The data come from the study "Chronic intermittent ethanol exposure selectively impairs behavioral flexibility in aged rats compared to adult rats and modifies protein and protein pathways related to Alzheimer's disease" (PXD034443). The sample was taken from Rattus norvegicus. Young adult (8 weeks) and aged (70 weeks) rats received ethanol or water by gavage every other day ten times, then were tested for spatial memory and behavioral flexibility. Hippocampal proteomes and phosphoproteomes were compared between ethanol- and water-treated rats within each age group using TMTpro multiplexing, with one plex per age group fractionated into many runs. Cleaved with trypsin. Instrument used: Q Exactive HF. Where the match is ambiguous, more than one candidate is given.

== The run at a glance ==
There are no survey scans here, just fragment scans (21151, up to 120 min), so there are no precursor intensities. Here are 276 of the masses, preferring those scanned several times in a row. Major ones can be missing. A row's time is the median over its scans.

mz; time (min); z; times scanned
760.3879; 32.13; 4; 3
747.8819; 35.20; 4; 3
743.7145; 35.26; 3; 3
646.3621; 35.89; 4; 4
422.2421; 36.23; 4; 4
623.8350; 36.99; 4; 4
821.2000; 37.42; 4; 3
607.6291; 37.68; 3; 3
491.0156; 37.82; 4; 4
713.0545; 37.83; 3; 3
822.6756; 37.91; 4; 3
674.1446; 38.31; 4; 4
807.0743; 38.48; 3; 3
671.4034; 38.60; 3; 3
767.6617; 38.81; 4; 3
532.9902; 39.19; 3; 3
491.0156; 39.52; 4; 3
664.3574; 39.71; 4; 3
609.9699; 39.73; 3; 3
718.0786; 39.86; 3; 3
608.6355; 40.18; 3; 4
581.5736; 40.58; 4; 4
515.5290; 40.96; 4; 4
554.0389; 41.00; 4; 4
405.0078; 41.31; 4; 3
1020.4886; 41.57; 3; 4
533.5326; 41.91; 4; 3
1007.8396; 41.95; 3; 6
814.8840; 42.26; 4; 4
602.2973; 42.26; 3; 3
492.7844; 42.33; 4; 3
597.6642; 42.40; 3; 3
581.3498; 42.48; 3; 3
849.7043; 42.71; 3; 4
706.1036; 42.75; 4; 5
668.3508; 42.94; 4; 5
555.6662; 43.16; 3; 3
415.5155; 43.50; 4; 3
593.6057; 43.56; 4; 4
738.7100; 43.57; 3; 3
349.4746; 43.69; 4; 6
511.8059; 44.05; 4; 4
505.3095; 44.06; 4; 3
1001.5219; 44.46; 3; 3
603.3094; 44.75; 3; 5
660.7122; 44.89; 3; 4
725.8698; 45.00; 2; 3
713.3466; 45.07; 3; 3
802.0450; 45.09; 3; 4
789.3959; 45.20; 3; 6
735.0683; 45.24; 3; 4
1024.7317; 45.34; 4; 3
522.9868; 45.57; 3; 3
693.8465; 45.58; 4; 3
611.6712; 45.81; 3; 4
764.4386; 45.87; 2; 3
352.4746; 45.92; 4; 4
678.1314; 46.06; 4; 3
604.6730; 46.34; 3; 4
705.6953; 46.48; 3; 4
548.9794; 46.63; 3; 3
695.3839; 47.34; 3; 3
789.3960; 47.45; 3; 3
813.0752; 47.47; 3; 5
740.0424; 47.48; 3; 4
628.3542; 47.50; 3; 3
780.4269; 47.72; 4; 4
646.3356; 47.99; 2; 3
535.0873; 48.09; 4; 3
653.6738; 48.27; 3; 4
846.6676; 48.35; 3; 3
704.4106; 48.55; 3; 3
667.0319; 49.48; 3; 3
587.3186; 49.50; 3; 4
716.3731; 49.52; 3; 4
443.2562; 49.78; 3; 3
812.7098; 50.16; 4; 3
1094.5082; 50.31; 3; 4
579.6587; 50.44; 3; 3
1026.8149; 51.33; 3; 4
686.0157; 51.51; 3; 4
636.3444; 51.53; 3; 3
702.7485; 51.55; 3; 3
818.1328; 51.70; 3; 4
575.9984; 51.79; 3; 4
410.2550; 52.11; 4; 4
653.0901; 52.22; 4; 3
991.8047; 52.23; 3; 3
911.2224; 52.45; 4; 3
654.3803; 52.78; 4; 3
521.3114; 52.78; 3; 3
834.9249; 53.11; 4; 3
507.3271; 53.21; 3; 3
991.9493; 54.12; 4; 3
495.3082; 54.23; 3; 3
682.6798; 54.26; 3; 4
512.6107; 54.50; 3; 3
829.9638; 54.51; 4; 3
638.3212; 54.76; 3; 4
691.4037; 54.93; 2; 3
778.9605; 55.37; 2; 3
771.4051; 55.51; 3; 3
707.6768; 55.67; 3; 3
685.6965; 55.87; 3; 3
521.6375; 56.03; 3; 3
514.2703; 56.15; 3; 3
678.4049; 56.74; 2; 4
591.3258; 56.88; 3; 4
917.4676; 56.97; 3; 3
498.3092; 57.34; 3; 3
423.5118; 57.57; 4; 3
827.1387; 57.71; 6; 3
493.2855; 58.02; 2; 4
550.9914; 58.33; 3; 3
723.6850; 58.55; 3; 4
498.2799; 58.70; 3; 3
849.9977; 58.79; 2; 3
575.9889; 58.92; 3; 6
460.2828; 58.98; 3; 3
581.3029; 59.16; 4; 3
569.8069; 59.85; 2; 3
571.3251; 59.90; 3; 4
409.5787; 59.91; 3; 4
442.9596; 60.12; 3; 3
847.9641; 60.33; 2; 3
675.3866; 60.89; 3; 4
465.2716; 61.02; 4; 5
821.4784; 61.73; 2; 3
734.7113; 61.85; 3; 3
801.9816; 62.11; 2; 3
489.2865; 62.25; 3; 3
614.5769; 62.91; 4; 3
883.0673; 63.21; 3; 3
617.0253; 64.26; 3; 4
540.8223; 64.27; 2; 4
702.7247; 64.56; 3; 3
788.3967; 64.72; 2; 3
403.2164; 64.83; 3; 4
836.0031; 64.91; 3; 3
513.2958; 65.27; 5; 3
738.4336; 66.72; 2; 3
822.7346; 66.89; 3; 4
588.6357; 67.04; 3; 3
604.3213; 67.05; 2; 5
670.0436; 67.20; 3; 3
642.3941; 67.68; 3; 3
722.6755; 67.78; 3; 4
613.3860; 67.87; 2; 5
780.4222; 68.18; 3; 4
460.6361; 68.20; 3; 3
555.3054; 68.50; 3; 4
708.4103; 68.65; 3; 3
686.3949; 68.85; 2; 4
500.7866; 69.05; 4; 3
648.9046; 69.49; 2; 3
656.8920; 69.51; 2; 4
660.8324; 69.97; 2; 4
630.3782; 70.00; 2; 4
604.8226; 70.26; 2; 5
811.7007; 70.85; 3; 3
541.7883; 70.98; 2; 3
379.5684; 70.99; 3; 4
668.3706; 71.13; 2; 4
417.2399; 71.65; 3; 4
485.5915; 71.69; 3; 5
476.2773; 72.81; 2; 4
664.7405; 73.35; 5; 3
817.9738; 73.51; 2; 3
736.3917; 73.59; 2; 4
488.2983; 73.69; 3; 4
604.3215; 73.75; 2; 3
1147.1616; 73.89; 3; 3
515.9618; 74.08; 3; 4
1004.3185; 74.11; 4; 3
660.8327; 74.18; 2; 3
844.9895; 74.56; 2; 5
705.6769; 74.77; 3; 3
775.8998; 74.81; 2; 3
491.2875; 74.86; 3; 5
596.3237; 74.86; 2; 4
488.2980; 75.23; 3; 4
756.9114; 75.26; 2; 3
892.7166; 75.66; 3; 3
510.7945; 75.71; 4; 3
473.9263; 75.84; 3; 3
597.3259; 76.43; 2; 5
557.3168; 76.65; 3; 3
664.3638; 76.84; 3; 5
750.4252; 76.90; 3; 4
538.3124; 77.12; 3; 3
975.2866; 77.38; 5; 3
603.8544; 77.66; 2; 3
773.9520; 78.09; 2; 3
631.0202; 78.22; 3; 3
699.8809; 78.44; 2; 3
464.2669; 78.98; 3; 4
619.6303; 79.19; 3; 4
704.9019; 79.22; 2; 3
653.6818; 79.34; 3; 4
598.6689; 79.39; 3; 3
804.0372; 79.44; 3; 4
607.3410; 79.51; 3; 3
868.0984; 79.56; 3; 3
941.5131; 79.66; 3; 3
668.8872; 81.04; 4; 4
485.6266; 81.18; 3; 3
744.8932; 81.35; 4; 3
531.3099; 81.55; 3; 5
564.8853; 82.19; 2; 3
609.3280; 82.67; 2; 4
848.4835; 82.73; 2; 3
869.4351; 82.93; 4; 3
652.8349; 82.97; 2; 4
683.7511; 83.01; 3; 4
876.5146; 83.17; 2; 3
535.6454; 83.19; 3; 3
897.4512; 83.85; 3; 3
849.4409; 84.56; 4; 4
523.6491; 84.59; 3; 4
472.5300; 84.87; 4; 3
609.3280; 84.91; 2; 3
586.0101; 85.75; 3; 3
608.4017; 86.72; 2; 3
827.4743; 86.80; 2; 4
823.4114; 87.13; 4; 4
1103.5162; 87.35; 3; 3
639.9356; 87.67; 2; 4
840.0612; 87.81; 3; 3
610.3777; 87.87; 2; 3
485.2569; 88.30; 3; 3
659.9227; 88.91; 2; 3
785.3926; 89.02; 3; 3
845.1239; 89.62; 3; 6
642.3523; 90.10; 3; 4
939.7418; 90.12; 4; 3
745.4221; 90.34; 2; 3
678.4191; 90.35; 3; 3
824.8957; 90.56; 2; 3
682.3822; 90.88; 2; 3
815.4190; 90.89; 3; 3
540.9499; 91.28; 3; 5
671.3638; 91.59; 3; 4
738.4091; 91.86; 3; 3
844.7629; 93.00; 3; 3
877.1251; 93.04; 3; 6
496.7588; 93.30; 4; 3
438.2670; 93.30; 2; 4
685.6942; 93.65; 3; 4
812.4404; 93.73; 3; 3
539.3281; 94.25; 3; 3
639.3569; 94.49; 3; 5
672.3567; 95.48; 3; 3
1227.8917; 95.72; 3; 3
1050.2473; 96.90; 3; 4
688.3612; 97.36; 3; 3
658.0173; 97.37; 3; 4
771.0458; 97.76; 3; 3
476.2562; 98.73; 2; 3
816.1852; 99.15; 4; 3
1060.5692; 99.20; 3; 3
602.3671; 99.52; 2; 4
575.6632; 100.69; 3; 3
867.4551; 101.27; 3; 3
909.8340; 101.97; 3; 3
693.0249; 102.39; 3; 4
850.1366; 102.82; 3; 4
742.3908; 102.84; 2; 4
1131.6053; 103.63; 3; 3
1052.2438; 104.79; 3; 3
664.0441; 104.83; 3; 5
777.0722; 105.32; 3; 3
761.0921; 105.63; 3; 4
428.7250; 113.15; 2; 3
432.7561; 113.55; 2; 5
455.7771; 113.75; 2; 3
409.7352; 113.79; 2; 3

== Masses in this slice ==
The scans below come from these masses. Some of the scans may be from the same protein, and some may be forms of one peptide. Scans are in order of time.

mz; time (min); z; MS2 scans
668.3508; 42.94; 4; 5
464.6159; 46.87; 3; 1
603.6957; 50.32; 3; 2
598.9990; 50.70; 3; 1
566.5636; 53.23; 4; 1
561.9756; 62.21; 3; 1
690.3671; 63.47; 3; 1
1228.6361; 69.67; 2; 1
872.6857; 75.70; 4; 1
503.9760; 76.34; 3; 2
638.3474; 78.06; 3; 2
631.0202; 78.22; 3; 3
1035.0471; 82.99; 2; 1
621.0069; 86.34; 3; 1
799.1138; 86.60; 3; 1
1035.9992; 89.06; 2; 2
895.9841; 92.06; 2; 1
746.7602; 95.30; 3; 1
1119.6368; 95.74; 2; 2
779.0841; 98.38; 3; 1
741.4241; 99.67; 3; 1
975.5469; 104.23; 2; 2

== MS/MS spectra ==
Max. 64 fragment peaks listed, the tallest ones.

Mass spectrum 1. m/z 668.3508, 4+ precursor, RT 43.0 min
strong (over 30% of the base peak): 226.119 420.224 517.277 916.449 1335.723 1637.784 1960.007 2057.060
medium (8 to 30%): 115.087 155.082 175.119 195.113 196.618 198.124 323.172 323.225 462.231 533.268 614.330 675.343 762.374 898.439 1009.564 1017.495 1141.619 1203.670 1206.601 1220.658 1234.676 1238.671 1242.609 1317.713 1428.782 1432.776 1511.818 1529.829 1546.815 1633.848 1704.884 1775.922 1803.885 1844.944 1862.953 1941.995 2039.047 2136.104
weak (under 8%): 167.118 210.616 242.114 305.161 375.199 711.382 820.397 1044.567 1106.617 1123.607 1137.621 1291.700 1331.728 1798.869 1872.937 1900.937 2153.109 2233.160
Annotation: nothing assigned
Peptide call: no reliable match

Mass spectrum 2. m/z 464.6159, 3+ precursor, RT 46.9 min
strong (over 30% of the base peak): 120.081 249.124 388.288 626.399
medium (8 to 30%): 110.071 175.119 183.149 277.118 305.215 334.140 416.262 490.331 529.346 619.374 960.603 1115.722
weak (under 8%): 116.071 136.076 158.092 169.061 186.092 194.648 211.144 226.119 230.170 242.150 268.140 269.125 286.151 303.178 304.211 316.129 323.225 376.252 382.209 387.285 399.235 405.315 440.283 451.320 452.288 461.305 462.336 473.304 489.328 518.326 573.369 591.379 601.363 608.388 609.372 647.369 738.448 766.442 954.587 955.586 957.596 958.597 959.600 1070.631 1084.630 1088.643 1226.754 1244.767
Annotation:
ion	m/z
Imm-F	120.08
y(5)	626.40
a(2)	249.12
whole tag	305.22
b(2)	277.12
int GK[TMTpro]	490.33
y(7)	1115.72
y(4)	529.35
y(3)	416.26
int EGK[TMTpro]	619.37
y(1)	175.12
int PL-CO	183.15
b(3)	334.14
int PL	211.14
int GK[TMTpro]-CO	462.34
y(8)	1244.77
y(2)-NH3	286.15
y(3)-NH3	399.24
y(2)	303.18
b(4)	766.44
int LQ	242.15
a(4)	738.45
int EGK[TMTpro]-H2O	601.36
int PLLQ	452.29
y(1)-NH3	158.09
y(8)-H2O	1226.75
b(3)-H2O	316.13
Peptide call: FEGK[TMTpro]PLLQR
Match probability: 0.99
Not ruled out: n/a
From: BolA family member 2 (AABR07034928.1, A0A8I6B1N2)

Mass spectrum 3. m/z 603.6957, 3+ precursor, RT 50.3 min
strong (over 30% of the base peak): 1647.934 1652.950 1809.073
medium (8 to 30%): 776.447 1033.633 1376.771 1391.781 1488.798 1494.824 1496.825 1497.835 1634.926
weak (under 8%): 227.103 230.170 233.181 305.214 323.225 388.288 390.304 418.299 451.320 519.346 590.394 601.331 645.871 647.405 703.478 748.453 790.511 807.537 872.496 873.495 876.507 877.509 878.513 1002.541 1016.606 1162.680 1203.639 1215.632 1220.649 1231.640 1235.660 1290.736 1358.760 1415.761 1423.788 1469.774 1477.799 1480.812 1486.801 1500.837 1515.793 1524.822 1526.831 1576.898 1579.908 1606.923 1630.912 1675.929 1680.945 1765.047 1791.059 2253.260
Annotation:
ion	m/z
parent	1809.07
y(6)	1033.63
b(4)	776.45
y(9)	1391.78
y(4)	807.54
b(1)	418.30
whole tag	305.21
b(3)	647.41
y(6)-NH3	1016.61
y(1)	451.32
b(2)	519.35
b(5)	873.50
y(2)-NH3	590.39
y(7)	1162.68
b(6)	1002.54
y(4)-NH3	790.51
y(8)	1290.74
a(1)	390.30
a(4)	748.45
b(9)	1358.76
y(8)^2+	645.87
y(3)-NH3	703.48
Peptide call: [TMTpro]-LTQEPESIRK[TMTpro]
Match probability: 0.99
Not ruled out: n/a
From: Clathrin light chain B (Cltb, P08082)

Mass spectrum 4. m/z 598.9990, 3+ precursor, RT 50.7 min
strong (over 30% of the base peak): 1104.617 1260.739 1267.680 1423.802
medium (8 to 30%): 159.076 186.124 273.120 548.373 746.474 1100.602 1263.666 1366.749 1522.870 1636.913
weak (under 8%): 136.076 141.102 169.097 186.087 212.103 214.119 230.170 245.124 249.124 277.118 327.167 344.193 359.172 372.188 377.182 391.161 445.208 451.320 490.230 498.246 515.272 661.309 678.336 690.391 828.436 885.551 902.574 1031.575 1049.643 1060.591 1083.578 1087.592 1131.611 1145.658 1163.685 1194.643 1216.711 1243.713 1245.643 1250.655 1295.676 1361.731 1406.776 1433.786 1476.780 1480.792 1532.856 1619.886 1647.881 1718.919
Annotation:
ion	m/z
y(8)	1260.74
y(9)	1423.80
b(3)	273.12
y(10)	1522.87
int NV-CO	186.12
b(2)	159.08
y(11)	1636.91
y(4)	746.47
y(2)	548.37
a(4)	344.19
b(4)	372.19
Imm-Y	136.08
y(7)	1163.69
int NV	214.12
y(8)-NH3	1243.71
y(9)-NH3	1406.78
int PNFR	515.27
int AN	186.09
y(6)	1049.64
int PN	212.10
a(3)	245.12
y(11)-NH3	1619.89
y(1)	451.32
y(5)	902.57
int NVY	377.18
y(5)-NH3	885.55
int PNF	359.17
Peptide call: SANVYPNFRPTPK[TMTpro]
Match probability: 0.99
Not ruled out: n/a
From: NADH dehydrogenase [ubiquinone] 1 beta subcomplex subunit 4 (Ndufb4, A0A8I5ZPY8)

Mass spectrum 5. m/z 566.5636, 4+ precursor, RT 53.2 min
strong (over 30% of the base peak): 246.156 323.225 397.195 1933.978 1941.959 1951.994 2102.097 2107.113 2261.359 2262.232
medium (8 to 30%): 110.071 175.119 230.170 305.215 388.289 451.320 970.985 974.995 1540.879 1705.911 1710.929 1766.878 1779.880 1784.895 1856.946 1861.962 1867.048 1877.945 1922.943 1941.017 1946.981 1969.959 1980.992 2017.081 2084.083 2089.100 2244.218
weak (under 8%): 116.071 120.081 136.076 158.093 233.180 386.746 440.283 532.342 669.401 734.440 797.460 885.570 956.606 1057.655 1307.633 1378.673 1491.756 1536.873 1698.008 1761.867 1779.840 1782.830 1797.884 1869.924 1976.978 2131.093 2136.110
Annotation: nothing assigned
Peptide call: unidentified

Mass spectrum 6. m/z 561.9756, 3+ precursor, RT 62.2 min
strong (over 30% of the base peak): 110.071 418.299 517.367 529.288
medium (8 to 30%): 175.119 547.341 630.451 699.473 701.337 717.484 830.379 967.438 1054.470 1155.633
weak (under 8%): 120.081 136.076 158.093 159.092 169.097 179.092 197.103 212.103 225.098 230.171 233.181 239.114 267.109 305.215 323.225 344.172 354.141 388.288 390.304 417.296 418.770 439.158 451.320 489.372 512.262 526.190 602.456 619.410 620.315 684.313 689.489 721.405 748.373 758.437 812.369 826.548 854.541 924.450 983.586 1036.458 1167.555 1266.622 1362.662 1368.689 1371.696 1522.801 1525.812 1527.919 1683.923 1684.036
Annotation:
ion	m/z
y(4)	529.29
Imm-H	110.07
b(2)	517.37
b(1)	418.30
b(4)	717.48
y(7)	830.38
b(3)	630.45
y(6)	701.34
y(9)	1054.47
b(4)-H2O	699.47
y(1)	175.12
y(8)	967.44
b(8)	1155.63
y(4)-NH3	512.26
whole tag	305.22
Imm-W	159.09
int SH	225.10
a(1)	390.30
y(2)-NH3	344.17
y(10)	1167.56
y(7)-H2O	812.37
int HEGD	439.16
int SH-CO	197.10
y(6)-NH3	684.31
int HE	267.11
b(6)	983.59
y(11)	1266.62
y(9)-H2O	1036.46
b(5)	854.54
b(5)-H2O^2+	418.77
a(2)	489.37
a(5)	826.55
parent	1683.92
int HE-CO	239.11
y(1)-NH3	158.09
a(4)	689.49
a(3)	602.46
int PA	169.10
int SHE	354.14
Peptide call: [TMTpro]-LVISHEGDPAWR
Match probability: 0.99
Not ruled out: n/a
From: Pecanex-like protein (Pcnx3, D3ZSQ1)

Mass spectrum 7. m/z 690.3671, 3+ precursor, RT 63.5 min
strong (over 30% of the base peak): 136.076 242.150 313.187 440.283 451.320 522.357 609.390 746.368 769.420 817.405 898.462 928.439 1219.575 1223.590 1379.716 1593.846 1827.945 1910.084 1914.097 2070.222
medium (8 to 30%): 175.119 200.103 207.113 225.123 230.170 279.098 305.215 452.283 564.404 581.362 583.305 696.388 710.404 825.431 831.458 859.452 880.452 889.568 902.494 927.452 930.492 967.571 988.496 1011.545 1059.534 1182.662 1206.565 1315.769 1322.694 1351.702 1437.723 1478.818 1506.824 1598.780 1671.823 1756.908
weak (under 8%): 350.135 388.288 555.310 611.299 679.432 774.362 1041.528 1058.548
Annotation:
ion	m/z
y(4)	769.42
y(1)	451.32
y(5)	898.46
y(3)	609.39
y(2)	522.36
Imm-Y	136.08
y(6)	1011.55
y(5)-H2O	880.45
whole tag	305.22
int AYD	350.14
b(6)-NH3	1041.53
b(6)	1058.55
Peptide call: [TMTpro]-IQAYDYLEC[Carbamidomethyl]SAK[TMTpro]
Match probability: 0.99
Not ruled out: n/a
From: Rho-related GTP-binding protein RhoB (Rhob, P62747)
Looks chimeric with: [TMTpro]-K[TMTpro]DDQSPLDIK[TMTpro] (3+), giving y(2) 564.40, y(3) 679.43, y(5) 889.57, b(3) 967.57, b(5) 1182.66

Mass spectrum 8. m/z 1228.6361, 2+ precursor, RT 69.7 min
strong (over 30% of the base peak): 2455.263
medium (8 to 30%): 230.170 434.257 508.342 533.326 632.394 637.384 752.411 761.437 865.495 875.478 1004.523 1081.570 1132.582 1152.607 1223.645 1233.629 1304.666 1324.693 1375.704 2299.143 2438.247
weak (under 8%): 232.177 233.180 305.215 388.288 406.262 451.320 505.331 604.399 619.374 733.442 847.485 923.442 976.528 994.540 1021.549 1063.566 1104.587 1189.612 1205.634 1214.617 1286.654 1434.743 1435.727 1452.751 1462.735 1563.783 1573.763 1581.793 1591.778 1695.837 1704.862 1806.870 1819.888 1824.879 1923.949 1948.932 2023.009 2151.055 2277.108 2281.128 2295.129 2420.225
Annotation:
ion	m/z
b(1)	434.26
b(2)	533.33
b(3)	632.39
y(3)	637.38
y(7)	1081.57
b(4)	761.44
y(2)	508.34
b(6)	1004.52
y(8)	1152.61
b(7)	1132.58
y(9)	1223.65
y(4)	752.41
y(10)	1324.69
b(5)	875.48
y(5)	865.50
b(10)	1375.70
b(8)	1233.63
b(9)	1304.67
y(1)	451.32
y(6)	994.54
b(9)-H2O	1286.65
y(11)	1452.75
b(14)	1819.89
y(13)	1695.84
whole tag	305.22
y(14)	1824.88
y(6)-H2O	976.53
b(12)	1591.78
y(12)	1581.79
b(11)	1462.74
a(2)	505.33
y(3)-H2O	619.37
b(13)	1704.86
y(15)	1923.95
a(7)	1104.59
a(3)	604.40
a(1)	406.26
y(9)-H2O	1205.63
b(12)-H2O	1573.76
y(12)-H2O	1563.78
y(11)-NH3	1435.73
b(15)	1948.93
y(16)	2023.01
a(4)	733.44
y(5)-H2O	847.49
y(7)-H2O	1063.57
y(11)-H2O	1434.74
y(14)-H2O	1806.87
Peptide call: [TMTpro]-EVVENEQTAASELDEGK[TMTpro]
Match probability: 0.99
Not ruled out: n/a
From: Erythrocyte membrane protein band 4.1-like 2 (Epb41l2, A0A0G2K162)

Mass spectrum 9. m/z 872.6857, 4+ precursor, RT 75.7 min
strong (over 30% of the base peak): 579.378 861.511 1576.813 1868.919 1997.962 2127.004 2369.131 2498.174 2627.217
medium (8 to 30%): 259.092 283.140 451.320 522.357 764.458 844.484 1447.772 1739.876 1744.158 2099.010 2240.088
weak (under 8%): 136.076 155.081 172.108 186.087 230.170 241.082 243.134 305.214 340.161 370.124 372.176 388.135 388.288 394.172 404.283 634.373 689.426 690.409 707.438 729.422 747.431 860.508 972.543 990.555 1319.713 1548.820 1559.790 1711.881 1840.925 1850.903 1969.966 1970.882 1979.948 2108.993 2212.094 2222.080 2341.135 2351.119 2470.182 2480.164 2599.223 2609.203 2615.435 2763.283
Annotation:
ion	m/z
b(15)	2127.00
y(6)	861.51
b(14)	1997.96
b(13)	1868.92
y(3)	579.38
b(17)	2369.13
b(11)	1576.81
b(18)	2498.17
b(19)	2627.22
b(16)	2240.09
b(12)	1739.88
y(1)	451.32
a(15)	2099.01
y(5)	764.46
int PGQ	283.14
y(2)	522.36
int EE	259.09
b(10)	1447.77
y(6)-NH3	844.48
b(15)-H2O	2108.99
int EE-H2O	241.08
y(4)	707.44
b(9)	1319.71
a(19)	2599.22
a(14)	1969.97
b(19)-H2O	2609.20
b(1)	404.28
Imm-Y	136.08
a(18)	2470.18
a(16)	2212.09
y(4)-H2O	689.43
a(13)	1840.93
y(4)-NH3	690.41
b(17)-H2O	2351.12
a(17)	2341.14
b(18)-H2O	2480.16
int EL	243.13
b(16)-H2O	2222.08
int PG	155.08
a(12)	1711.88
y(5)-NH3	747.43
a(11)	1548.82
b(21)-H2O	2763.28
b(14)-H2O	1979.95
y(7)	990.56
whole tag	305.21
b(3)	634.37
int EEE-H2O	370.12
int GQ	186.09
b(11)-NH3	1559.79
int PGQG	340.16
b(13)-H2O	1850.90
int EEE	388.14
int EEL	372.18
y(7)-H2O	972.54
Peptide call: [TMTpro]-VTEGTIREEQEYEEELEEEPGQGAK[TMTpro]
Match probability: 0.99
Not ruled out: n/a
From: Erythrocyte membrane protein band 4.1-like 2 (Epb41l2, A0A0G2K162)

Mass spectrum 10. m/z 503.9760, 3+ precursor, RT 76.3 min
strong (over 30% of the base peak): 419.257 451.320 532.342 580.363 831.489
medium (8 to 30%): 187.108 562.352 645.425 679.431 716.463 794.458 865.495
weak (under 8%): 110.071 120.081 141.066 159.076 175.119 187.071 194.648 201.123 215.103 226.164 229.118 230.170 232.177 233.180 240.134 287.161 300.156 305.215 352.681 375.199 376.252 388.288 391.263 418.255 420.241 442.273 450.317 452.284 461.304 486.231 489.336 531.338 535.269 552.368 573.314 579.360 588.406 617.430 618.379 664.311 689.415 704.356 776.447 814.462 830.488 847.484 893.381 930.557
Annotation:
ion	m/z
b(2)	532.34
y(2)	580.36
b(5)	831.49
y(1)	451.32
b(1)	419.26
b(3)	645.43
y(2)-H2O	562.35
int DV-CO	187.11
y(5)	865.50
b(4)	716.46
y(3)	679.43
y(4)	794.46
whole tag	305.22
a(3)	617.43
int AD	187.07
int VE-CO	201.12
int IAD	300.16
int DV	215.10
int VE	229.12
y(1)^2+	226.16
a(1)	391.26
y(5)-H2O	847.48
int AD-CO	159.08
y(4)-H2O	776.45
b(5)-NH3	814.46
b(6)	930.56
Peptide call: [TMTpro]-NLIADVEK[TMTpro]
Match probability: 0.99
Not ruled out: n/a
From: ELMO domain containing 1 (Elmod1, A0A8I6GJG9)

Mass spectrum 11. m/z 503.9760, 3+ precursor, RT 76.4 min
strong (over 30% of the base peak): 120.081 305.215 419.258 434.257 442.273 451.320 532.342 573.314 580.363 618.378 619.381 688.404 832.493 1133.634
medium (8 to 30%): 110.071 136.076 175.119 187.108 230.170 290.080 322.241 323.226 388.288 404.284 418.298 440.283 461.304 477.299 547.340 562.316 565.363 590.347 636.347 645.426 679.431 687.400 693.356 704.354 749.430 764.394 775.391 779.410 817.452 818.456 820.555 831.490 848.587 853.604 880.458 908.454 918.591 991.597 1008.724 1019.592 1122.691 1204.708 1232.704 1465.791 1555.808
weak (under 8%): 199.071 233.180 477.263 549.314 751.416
The same precursor as scan 10 and at about the same time. The peaks in common include that scan's b(1), b(2), b(3), b(5), y(1), y(2) and y(3).
Annotation:
ion	m/z
b(2)	532.34
y(1)	451.32
y(2)	580.36
b(1)	419.26
whole tag	305.22
b(3)	645.43
b(5)	831.49
y(3)	679.43
Peptide call: [TMTpro]-NLIADVEK[TMTpro]
Match probability: 0.99
Not ruled out: n/a
From: ELMO domain containing 1 (Elmod1, A0A8I6GJG9)

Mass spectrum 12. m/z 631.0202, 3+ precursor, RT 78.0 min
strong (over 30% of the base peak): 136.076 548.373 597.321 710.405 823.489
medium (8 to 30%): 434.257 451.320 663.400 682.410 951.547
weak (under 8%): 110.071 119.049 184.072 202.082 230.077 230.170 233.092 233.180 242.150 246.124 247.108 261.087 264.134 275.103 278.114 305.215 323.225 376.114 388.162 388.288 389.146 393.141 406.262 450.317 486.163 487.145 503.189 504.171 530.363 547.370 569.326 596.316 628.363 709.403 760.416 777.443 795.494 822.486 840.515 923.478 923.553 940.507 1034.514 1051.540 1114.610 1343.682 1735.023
Annotation:
ion	m/z
y(2)	548.37
b(3)	710.41
b(2)	597.32
b(4)	823.49
Imm-Y	136.08
y(1)	451.32
b(5)	951.55
b(1)	434.26
a(3)	682.41
y(3)	663.40
y(4)	777.44
int LQ	242.15
whole tag	305.22
a(2)	569.33
a(4)	795.49
y(5)	940.51
int YND	393.14
int YN	278.11
a(5)	923.55
y(4)-NH3	760.42
y(5)-NH3	923.48
int ND	230.08
a(1)	406.26
b(6)	1114.61
int ND-CO	202.08
y(6)-NH3	1051.54
b(8)	1343.68
y(2)-H2O	530.36
Peptide call: [TMTpro]-EYLLQYNDPK[TMTpro]
Match probability: 0.99
Not ruled out: n/a
From: NADH dehydrogenase [ubiquinone] 1 beta subcomplex subunit 4 (Ndufb4, A0A8I5ZPY8)

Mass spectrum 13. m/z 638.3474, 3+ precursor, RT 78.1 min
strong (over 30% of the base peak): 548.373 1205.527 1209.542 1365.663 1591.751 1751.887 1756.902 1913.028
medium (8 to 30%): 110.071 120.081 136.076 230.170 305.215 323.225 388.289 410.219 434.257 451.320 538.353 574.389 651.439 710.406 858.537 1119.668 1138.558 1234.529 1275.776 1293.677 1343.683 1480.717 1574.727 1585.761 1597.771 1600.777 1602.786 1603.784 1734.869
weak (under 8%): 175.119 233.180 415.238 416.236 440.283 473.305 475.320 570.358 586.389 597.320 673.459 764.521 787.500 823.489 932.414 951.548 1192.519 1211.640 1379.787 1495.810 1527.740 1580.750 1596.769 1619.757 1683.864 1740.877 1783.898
Compared with scan 12, this peptide measures about 21.98 Da heavier. Recurring here: scan 12's b(1), b(2), b(3), b(4), b(5), y(1) and y(2). Moved by the same mass: that scan's b(8) to 1365.66.
Annotation:
ion	m/z
parent	1913.03
b(8)	1365.66
y(2)	548.37
y(1)	451.32
whole tag	305.22
Imm-Y	136.08
b(3)	710.41
b(1)	434.26
b(2)	597.32
b(4)	823.49
b(5)	951.55
Peptide call: [TMTpro]-EYLLQYNDPK[TMTpro] with a sodium ion in place of a proton (+21.982 Da) (unlocalised)
Match probability: 0.90
Not ruled out: n/a
From: NADH dehydrogenase [ubiquinone] 1 beta subcomplex subunit 4 (Ndufb4, A0A8I5ZPY8)

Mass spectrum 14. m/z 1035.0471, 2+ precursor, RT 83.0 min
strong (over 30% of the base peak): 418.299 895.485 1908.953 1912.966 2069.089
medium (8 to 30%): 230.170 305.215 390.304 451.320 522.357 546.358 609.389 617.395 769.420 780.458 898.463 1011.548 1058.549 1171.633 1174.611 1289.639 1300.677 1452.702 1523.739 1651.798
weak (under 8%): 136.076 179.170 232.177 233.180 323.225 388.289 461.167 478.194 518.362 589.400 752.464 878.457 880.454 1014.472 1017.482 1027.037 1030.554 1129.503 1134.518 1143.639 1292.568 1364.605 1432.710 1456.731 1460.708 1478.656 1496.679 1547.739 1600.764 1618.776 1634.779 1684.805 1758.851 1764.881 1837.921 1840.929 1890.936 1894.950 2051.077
The same neutral mass as scan 7, at another charge, but 20 min later. The peaks in common include that scan's b(6), y(1), y(2), y(3), y(4), y(5) and y(6).
Annotation:
ion	m/z
parent	2069.09
b(5)	895.49
b(1)	418.30
b(2)	546.36
y(4)	769.42
y(1)	451.32
y(7)	1174.61
b(6)	1058.55
y(5)	898.46
b(3)	617.40
b(8)	1300.68
b(7)	1171.63
a(1)	390.30
whole tag	305.22
y(6)	1011.55
y(3)	609.39
y(8)	1289.64
b(4)	780.46
y(11)	1651.80
y(9)	1452.70
y(2)	522.36
y(10)	1523.74
y(11)-NH3	1634.78
b(9)	1460.71
a(6)	1030.55
a(4)	752.46
b(10)	1547.74
b(11)	1618.78
a(3)	589.40
y(5)-H2O	880.45
b(11)-H2O	1600.76
a(9)	1432.71
a(7)	1143.64
a(2)	518.36
Imm-Y	136.08
int QAYD	478.19
b(5)-NH3	878.46
Peptide call: [TMTpro]-IQAYDYLEC[Carbamidomethyl]SAK[TMTpro]
Match probability: 0.99
Not ruled out: n/a
From: Rho-related GTP-binding protein RhoB (Rhob, P62747)

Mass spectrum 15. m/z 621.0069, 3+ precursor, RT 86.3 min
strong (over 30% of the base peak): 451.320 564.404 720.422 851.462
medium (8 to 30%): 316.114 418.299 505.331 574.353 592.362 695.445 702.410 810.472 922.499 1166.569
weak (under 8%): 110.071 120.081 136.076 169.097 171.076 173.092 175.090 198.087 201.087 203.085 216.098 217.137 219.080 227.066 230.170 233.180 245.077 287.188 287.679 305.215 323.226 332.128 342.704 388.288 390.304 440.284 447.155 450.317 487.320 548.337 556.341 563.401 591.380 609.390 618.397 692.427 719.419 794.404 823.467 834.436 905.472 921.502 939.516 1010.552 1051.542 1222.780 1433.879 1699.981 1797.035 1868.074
Annotation:
ion	m/z
b(4)	720.42
y(1)	451.32
y(2)	564.40
b(5)	851.46
b(4)-H2O	702.41
b(8)	1166.57
b(1)	418.30
y(4)	810.47
b(2)	505.33
b(6)	922.50
y(3)	695.45
b(3)	592.36
int AED	316.11
b(3)-H2O	574.35
a(4)	692.43
int AE	201.09
y(5)	939.52
whole tag	305.22
int MAED	447.16
int ED	245.08
a(5)	823.47
int MA	203.09
b(5)-NH3	834.44
b(7)	1051.54
y(6)	1010.55
int AE-CO	173.09
b(2)-H2O	487.32
int MA-CO	175.09
int SQ-H2O	198.09
int MAE	332.13
int ED-H2O	227.07
b(6)-NH3	905.47
y(5)-H2O	921.50
int SQ	216.10
a(1)	390.30
Peptide call: [TMTpro]-LSSQMAEDMLK[TMTpro]
Match probability: 0.99
Not ruled out: n/a
From: Glycine C-acetyltransferase (Gcat, A0A0G2K2Q2)

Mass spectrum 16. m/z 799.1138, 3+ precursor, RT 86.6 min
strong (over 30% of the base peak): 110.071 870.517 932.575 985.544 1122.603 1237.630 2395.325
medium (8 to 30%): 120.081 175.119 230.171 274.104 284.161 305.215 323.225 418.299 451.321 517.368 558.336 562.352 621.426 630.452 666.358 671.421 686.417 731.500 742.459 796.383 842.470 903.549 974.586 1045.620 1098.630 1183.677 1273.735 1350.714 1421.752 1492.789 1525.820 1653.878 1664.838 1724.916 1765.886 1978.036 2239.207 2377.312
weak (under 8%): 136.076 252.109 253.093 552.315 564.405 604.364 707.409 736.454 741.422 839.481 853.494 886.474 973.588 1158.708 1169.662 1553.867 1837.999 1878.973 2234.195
Annotation:
ion	m/z
parent	2395.33
Imm-H	110.07
y(9)	985.54
y(10)	1122.60
y(8)	870.52
y(11)	1237.63
b(3)	630.45
b(8)	1045.62
b(6)	903.55
b(2)	517.37
b(1)	418.30
y(7)	742.46
y(12)	1350.71
y(17)	1765.89
y(14)	1492.79
b(10)	1273.74
b(12)	1525.82
y(1)	175.12
b(7)	974.59
b(4)	731.50
y(13)	1421.75
y(6)	671.42
whole tag	305.22
y(5)	558.34
b(14)	1724.92
b(13)	1653.88
int TGD	274.10
y(16)	1664.84
y(19)	1978.04
y(18)	1878.97
int DH	253.09
y(8)-NH3	853.49
b(15)	1838.00
b(9)	1158.71
Peptide call: [TMTpro]-IVITGDAALDHDQALAQAIR
Match probability: 0.99
Not ruled out: n/a
From: Erythrocyte membrane protein band 4.1-like 2 (Epb41l2, A0A0G2K162)

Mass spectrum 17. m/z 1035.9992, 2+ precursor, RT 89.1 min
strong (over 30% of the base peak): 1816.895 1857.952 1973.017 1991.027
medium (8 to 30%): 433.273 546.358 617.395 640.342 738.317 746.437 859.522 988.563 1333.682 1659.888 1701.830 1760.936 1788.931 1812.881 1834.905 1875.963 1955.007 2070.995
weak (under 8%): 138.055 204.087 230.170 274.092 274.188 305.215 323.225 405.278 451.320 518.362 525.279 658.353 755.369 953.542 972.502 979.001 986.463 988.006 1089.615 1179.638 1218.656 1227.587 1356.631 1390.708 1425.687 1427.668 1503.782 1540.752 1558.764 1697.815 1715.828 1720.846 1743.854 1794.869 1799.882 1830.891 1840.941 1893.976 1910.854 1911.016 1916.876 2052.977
Annotation:
ion	m/z
b(14)-H3PO4	1857.95
parent	2071.00
y(6)-H3PO4	640.34
b(1)	433.27
b(9)	1333.68
b(4)	746.44
b(2)	546.36
b(13)	1788.93
b(12)	1659.89
b(6)	988.56
y(6)	738.32
a(13)	1760.94
b(3)	617.40
b(5)	859.52
y(14)-H3PO4	1540.75
y(13)-H3PO4	1427.67
y(11)-H3PO4	1227.59
whole tag	305.22
a(1)	405.28
y(12)-H3PO4	1356.63
b(8)	1218.66
b(11)	1503.78
y(7)-H3PO4	755.37
b(10)	1390.71
a(2)	518.36
b(7)	1089.62
Peptide call: [TMTpro]-QLAELETEDGLRES[Phospho]P
Match probability: 0.99
Not ruled out: n/a
From: Myotubularin-related protein 9 (Mtmr9, A6K6G4)

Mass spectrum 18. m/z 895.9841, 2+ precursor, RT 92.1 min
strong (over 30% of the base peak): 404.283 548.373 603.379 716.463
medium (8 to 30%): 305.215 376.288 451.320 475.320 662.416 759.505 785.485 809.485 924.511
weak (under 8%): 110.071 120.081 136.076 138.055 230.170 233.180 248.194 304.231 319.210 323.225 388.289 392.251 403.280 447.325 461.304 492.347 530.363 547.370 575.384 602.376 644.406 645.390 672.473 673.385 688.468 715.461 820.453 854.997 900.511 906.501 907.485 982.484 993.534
Annotation:
ion	m/z
y(2)	548.37
b(1)	404.28
b(4)	716.46
b(3)	603.38
b(2)	475.32
y(5)	924.51
y(3)	662.42
a(1)	376.29
y(1)	451.32
y(4)	809.49
whole tag	305.22
a(4)	688.47
a(3)	575.38
Imm-F	120.08
y(3)-NH3	645.39
b(6)	982.48
y(5)-NH3	907.49
y(2)-H2O	530.36
y(3)-H2O	644.41
y(5)-H2O	906.50
a(2)	447.33
Peptide call: [TMTpro]-VAQLC[Trioxidation]DFNPK[TMTpro]
Match probability: 0.90
Not ruled out: n/a
From: Clathrin light chain B (Cltb, P08082)

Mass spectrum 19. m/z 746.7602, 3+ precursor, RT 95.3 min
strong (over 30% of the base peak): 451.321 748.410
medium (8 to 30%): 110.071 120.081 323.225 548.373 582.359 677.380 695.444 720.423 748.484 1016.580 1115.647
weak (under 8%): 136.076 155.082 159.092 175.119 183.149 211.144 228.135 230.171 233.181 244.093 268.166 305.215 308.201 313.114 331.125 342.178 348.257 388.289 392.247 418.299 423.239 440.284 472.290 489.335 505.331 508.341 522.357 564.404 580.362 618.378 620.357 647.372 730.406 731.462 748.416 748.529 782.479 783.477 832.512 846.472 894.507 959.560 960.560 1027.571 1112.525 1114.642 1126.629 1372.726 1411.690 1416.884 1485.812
Annotation:
ion	m/z
y(1)	451.32
a(5)	720.42
y(2)	582.36
b(4)	677.38
y(3)	695.44
whole tag	305.22
b(3)	620.36
b(1)	392.25
b(9)	1114.64
b(5)	748.42
b(5)-H2O	730.41
b(2)	505.33
y(4)	782.48
Peptide call: [TMTpro]-SLDGAPIGVVDQSLMK[TMTpro]
Match probability: 0.99
Not ruled out: n/a
From: Erythrocyte membrane protein band 4.1-like 2 (Epb41l2, A0A0G2K162)
Looks chimeric with: [TMTpro]-LAELTPGFSGADIANIC[Carbamidomethyl]NEAALHAAR (4+), giving y(1) 175.12, b(2) 489.34, b(3) 618.38, b(4) 731.46, b(5) 832.51, y(10) 1112.53

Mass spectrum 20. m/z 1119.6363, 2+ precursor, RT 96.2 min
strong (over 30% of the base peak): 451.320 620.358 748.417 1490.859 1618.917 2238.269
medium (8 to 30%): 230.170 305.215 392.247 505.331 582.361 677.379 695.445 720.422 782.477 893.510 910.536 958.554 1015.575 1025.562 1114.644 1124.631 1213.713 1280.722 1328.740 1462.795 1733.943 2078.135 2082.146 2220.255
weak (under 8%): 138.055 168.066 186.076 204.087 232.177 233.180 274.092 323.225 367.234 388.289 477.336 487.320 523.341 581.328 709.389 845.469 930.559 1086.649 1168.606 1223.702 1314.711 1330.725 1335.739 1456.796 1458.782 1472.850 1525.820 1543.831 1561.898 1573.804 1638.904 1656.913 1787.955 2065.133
The same neutral mass as scan 19, in a different charge state. Recurring here: scan 19's b(3), b(4), b(5), b(9), y(1), y(2), y(3) and y(4).
Annotation:
ion	m/z
parent	2238.27
b(3)	620.36
b(5)	748.42
y(13)	1618.92
y(11)	1490.86
y(1)	451.32
y(5)	910.54
y(2)	582.36
y(9)	1280.72
y(6)	1025.56
b(4)	677.38
b(1)	392.25
b(2)	505.33
b(7)	958.55
y(7)	1124.63
y(4)	782.48
b(9)	1114.64
b(11)	1328.74
b(8)	1015.58
y(3)	695.45
a(5)	720.42
y(14)	1733.94
b(10)	1213.71
whole tag	305.22
y(5)-NH3	893.51
a(2)	477.34
b(6)	845.47
a(7)	930.56
b(12)	1456.80
b(13)	1543.83
y(12)	1561.90
b(15)	1787.96
y(8)	1223.70
b(14)	1656.91
a(9)	1086.65
b(2)-H2O	487.32
b(14)-H2O	1638.90
int PIGVVD	581.33
int PIGV	367.23
b(13)-H2O	1525.82
y(11)-H2O	1472.85
Peptide call: [TMTpro]-SLDGAPIGVVDQSLMK[TMTpro]
Match probability: 0.99
Not ruled out: n/a
From: Erythrocyte membrane protein band 4.1-like 2 (Epb41l2, A0A0G2K162)

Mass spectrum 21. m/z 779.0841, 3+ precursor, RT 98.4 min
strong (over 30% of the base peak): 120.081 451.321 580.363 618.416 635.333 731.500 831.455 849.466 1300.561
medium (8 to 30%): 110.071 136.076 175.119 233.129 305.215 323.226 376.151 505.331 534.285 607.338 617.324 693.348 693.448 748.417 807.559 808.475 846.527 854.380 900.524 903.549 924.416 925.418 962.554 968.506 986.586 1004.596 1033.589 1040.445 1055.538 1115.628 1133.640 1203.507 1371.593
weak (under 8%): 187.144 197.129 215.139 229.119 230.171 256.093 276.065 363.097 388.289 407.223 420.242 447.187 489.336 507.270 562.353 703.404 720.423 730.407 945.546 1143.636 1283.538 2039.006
Annotation:
ion	m/z
y(1)	451.32
Imm-F	120.08
b(3)	618.42
y(2)	580.36
b(4)	731.50
b(5)	846.53
b(8)	1133.64
b(7)-H2O	986.59
b(8)-H2O	1115.63
y(3)	693.45
y(4)	808.48
b(7)	1004.60
b(6)	903.55
y(6)	1055.54
b(2)	505.33
y(5)	968.51
whole tag	305.22
int SC[Carbamidomethyl]D	363.10
y(2)-H2O	562.35
Peptide call: [TMTpro]-VTLLDGTEFSC[Carbamidomethyl]DLEK[TMTpro]
Match probability: 0.99
Not ruled out: n/a
From: Erythrocyte membrane protein band 4.1-like 2 (Epb41l2, A0A0G2K162)

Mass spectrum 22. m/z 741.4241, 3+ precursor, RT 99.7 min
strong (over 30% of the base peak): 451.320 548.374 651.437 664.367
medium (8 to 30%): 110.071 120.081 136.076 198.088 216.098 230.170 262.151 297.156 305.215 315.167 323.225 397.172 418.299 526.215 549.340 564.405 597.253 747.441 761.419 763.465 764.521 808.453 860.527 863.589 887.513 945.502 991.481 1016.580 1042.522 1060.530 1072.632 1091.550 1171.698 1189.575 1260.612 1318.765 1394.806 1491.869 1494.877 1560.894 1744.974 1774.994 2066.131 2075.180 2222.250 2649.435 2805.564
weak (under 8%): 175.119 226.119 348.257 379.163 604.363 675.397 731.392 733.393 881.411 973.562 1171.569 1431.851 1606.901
Annotation:
ion	m/z
b(3)	664.37
y(1)	451.32
y(3)	651.44
b(4)	761.42
b(9)	1260.61
b(8)	1189.58
y(4)	764.52
y(2)	564.41
int PPSDE	526.22
b(7)	1060.53
parent	2222.25
b(1)	418.30
whole tag	305.22
int PPSDEA	597.25
int DPPS	397.17
b(2)	549.34
y(5)	863.59
b(7)-H2O	1042.52
b(6)	945.50
b(8)-H2O	1171.57
Peptide call: [TMTpro]-LMDPPSDEAVVLSIK[TMTpro]
Match probability: 0.99
Not ruled out: n/a
From: ATP-dependent DNA/RNA helicase DHX36 (Dhx36, D4A2Z8)

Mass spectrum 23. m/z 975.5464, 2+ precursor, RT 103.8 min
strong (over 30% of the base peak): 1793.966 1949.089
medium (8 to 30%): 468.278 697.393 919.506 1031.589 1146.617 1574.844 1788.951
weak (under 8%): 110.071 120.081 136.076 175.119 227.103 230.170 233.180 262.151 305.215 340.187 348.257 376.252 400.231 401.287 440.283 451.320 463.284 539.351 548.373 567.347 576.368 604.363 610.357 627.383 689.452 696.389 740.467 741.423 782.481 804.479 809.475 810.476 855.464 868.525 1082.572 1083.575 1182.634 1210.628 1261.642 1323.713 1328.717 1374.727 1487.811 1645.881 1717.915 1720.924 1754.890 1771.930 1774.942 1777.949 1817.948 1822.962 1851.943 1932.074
Annotation:
ion	m/z
y(8)	1031.59
y(9)	1146.62
b(6)	919.51
y(13)	1574.84
y(5)	627.38
b(1)	376.25
b(8)	1210.63
y(10)	1261.64
y(1)	175.12
y(11)	1374.73
b(5)	804.48
b(3)	576.37
whole tag	305.22
b(9)	1323.71
b(2)	463.28
b(7) isotope	1083.58
b(4)	689.45
b(7)	1082.57
y(5)-NH3	610.36
a(1)	348.26
y(3)	401.29
y(12)	1487.81
Imm-Y	136.08
y(6)	740.47
int LPE	340.19
y(7)	868.53
a(3)	548.37
a(8)	1182.63
Peptide call: [TMTpro]-ASLLDDYQLPEILR
Match probability: 0.99
Not ruled out: n/a
From: ATP-dependent DNA/RNA helicase DHX36 (Dhx36, D4A2Z8)

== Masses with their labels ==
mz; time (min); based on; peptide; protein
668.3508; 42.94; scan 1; unlabelled; -
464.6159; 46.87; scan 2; FEGK[TMTpro]PLLQR; BolA family member 2 (A0A8I6B1N2)
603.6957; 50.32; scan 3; [TMTpro]-LTQEPESIRK[TMTpro]; Cltb
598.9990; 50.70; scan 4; SANVYPNFRPTPK[TMTpro]; Ndufb4
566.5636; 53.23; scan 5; unlabelled; -
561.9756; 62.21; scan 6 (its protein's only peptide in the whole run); [TMTpro]-LVISHEGDPAWR; Pcnx3 (rests on one peptide)
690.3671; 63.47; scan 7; [TMTpro]-IQAYDYLEC[Carbamidomethyl]SAK[TMTpro]; Rhob
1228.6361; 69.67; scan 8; [TMTpro]-EVVENEQTAASELDEGK[TMTpro]; Epb41l2
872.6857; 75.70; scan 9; [TMTpro]-VTEGTIREEQEYEEELEEEPGQGAK[TMTpro]; Epb41l2
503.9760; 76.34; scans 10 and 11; [TMTpro]-NLIADVEK[TMTpro]; Elmod1
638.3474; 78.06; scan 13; [TMTpro]-EYLLQYNDPK[TMTpro] + a sodium ion in place of a proton (+21.982 Da) (site open); Ndufb4
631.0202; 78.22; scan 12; [TMTpro]-EYLLQYNDPK[TMTpro]; Ndufb4
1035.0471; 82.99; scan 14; [TMTpro]-IQAYDYLEC[Carbamidomethyl]SAK[TMTpro]; Rhob
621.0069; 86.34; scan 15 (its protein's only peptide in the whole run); [TMTpro]-LSSQMAEDMLK[TMTpro]; Gcat (rests on one peptide)
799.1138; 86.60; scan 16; [TMTpro]-IVITGDAALDHDQALAQAIR; Epb41l2
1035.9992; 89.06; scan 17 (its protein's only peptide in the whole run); [TMTpro]-QLAELETEDGLRES[Phospho]P; Mtmr9 (rests on one peptide)
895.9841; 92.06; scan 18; [TMTpro]-VAQLC[Trioxidation]DFNPK[TMTpro]; Cltb
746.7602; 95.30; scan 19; [TMTpro]-SLDGAPIGVVDQSLMK[TMTpro]; Epb41l2
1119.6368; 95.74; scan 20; [TMTpro]-SLDGAPIGVVDQSLMK[TMTpro]; Epb41l2
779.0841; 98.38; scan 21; [TMTpro]-VTLLDGTEFSC[Carbamidomethyl]DLEK[TMTpro]; Epb41l2
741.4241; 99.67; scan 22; [TMTpro]-LMDPPSDEAVVLSIK[TMTpro]; Dhx36
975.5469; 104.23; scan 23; [TMTpro]-ASLLDDYQLPEILR; Dhx36

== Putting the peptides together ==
- Scans 3 and 18: 2 peptides of Clathrin light chain B (Cltb, P08082). These scans cover residues 96-105 and 195-204 of its 229 residues.
- Scans 4, 12 and 13: 2 peptides of NADH dehydrogenase [ubiquinone] 1 beta subcomplex subunit 4 (Ndufb4, A0A8I5ZPY8). These scans cover residues 46-55 and 73-85 of its 163 residues.
- Scans 8, 9, 16, 19, 20 and 21: 5 peptides of Erythrocyte membrane protein band 4.1-like 2 (Epb41l2, A0A0G2K162). These scans cover residues 29-45, 217-231, 545-560, 805-829 and 1001-1020 of its 1048 residues.
- Scans 22 and 23: 2 peptides of ATP-dependent DNA/RNA helicase DHX36 (Dhx36, D4A2Z8). These scans cover residues 612-625 and 650-664 of its 1000 residues.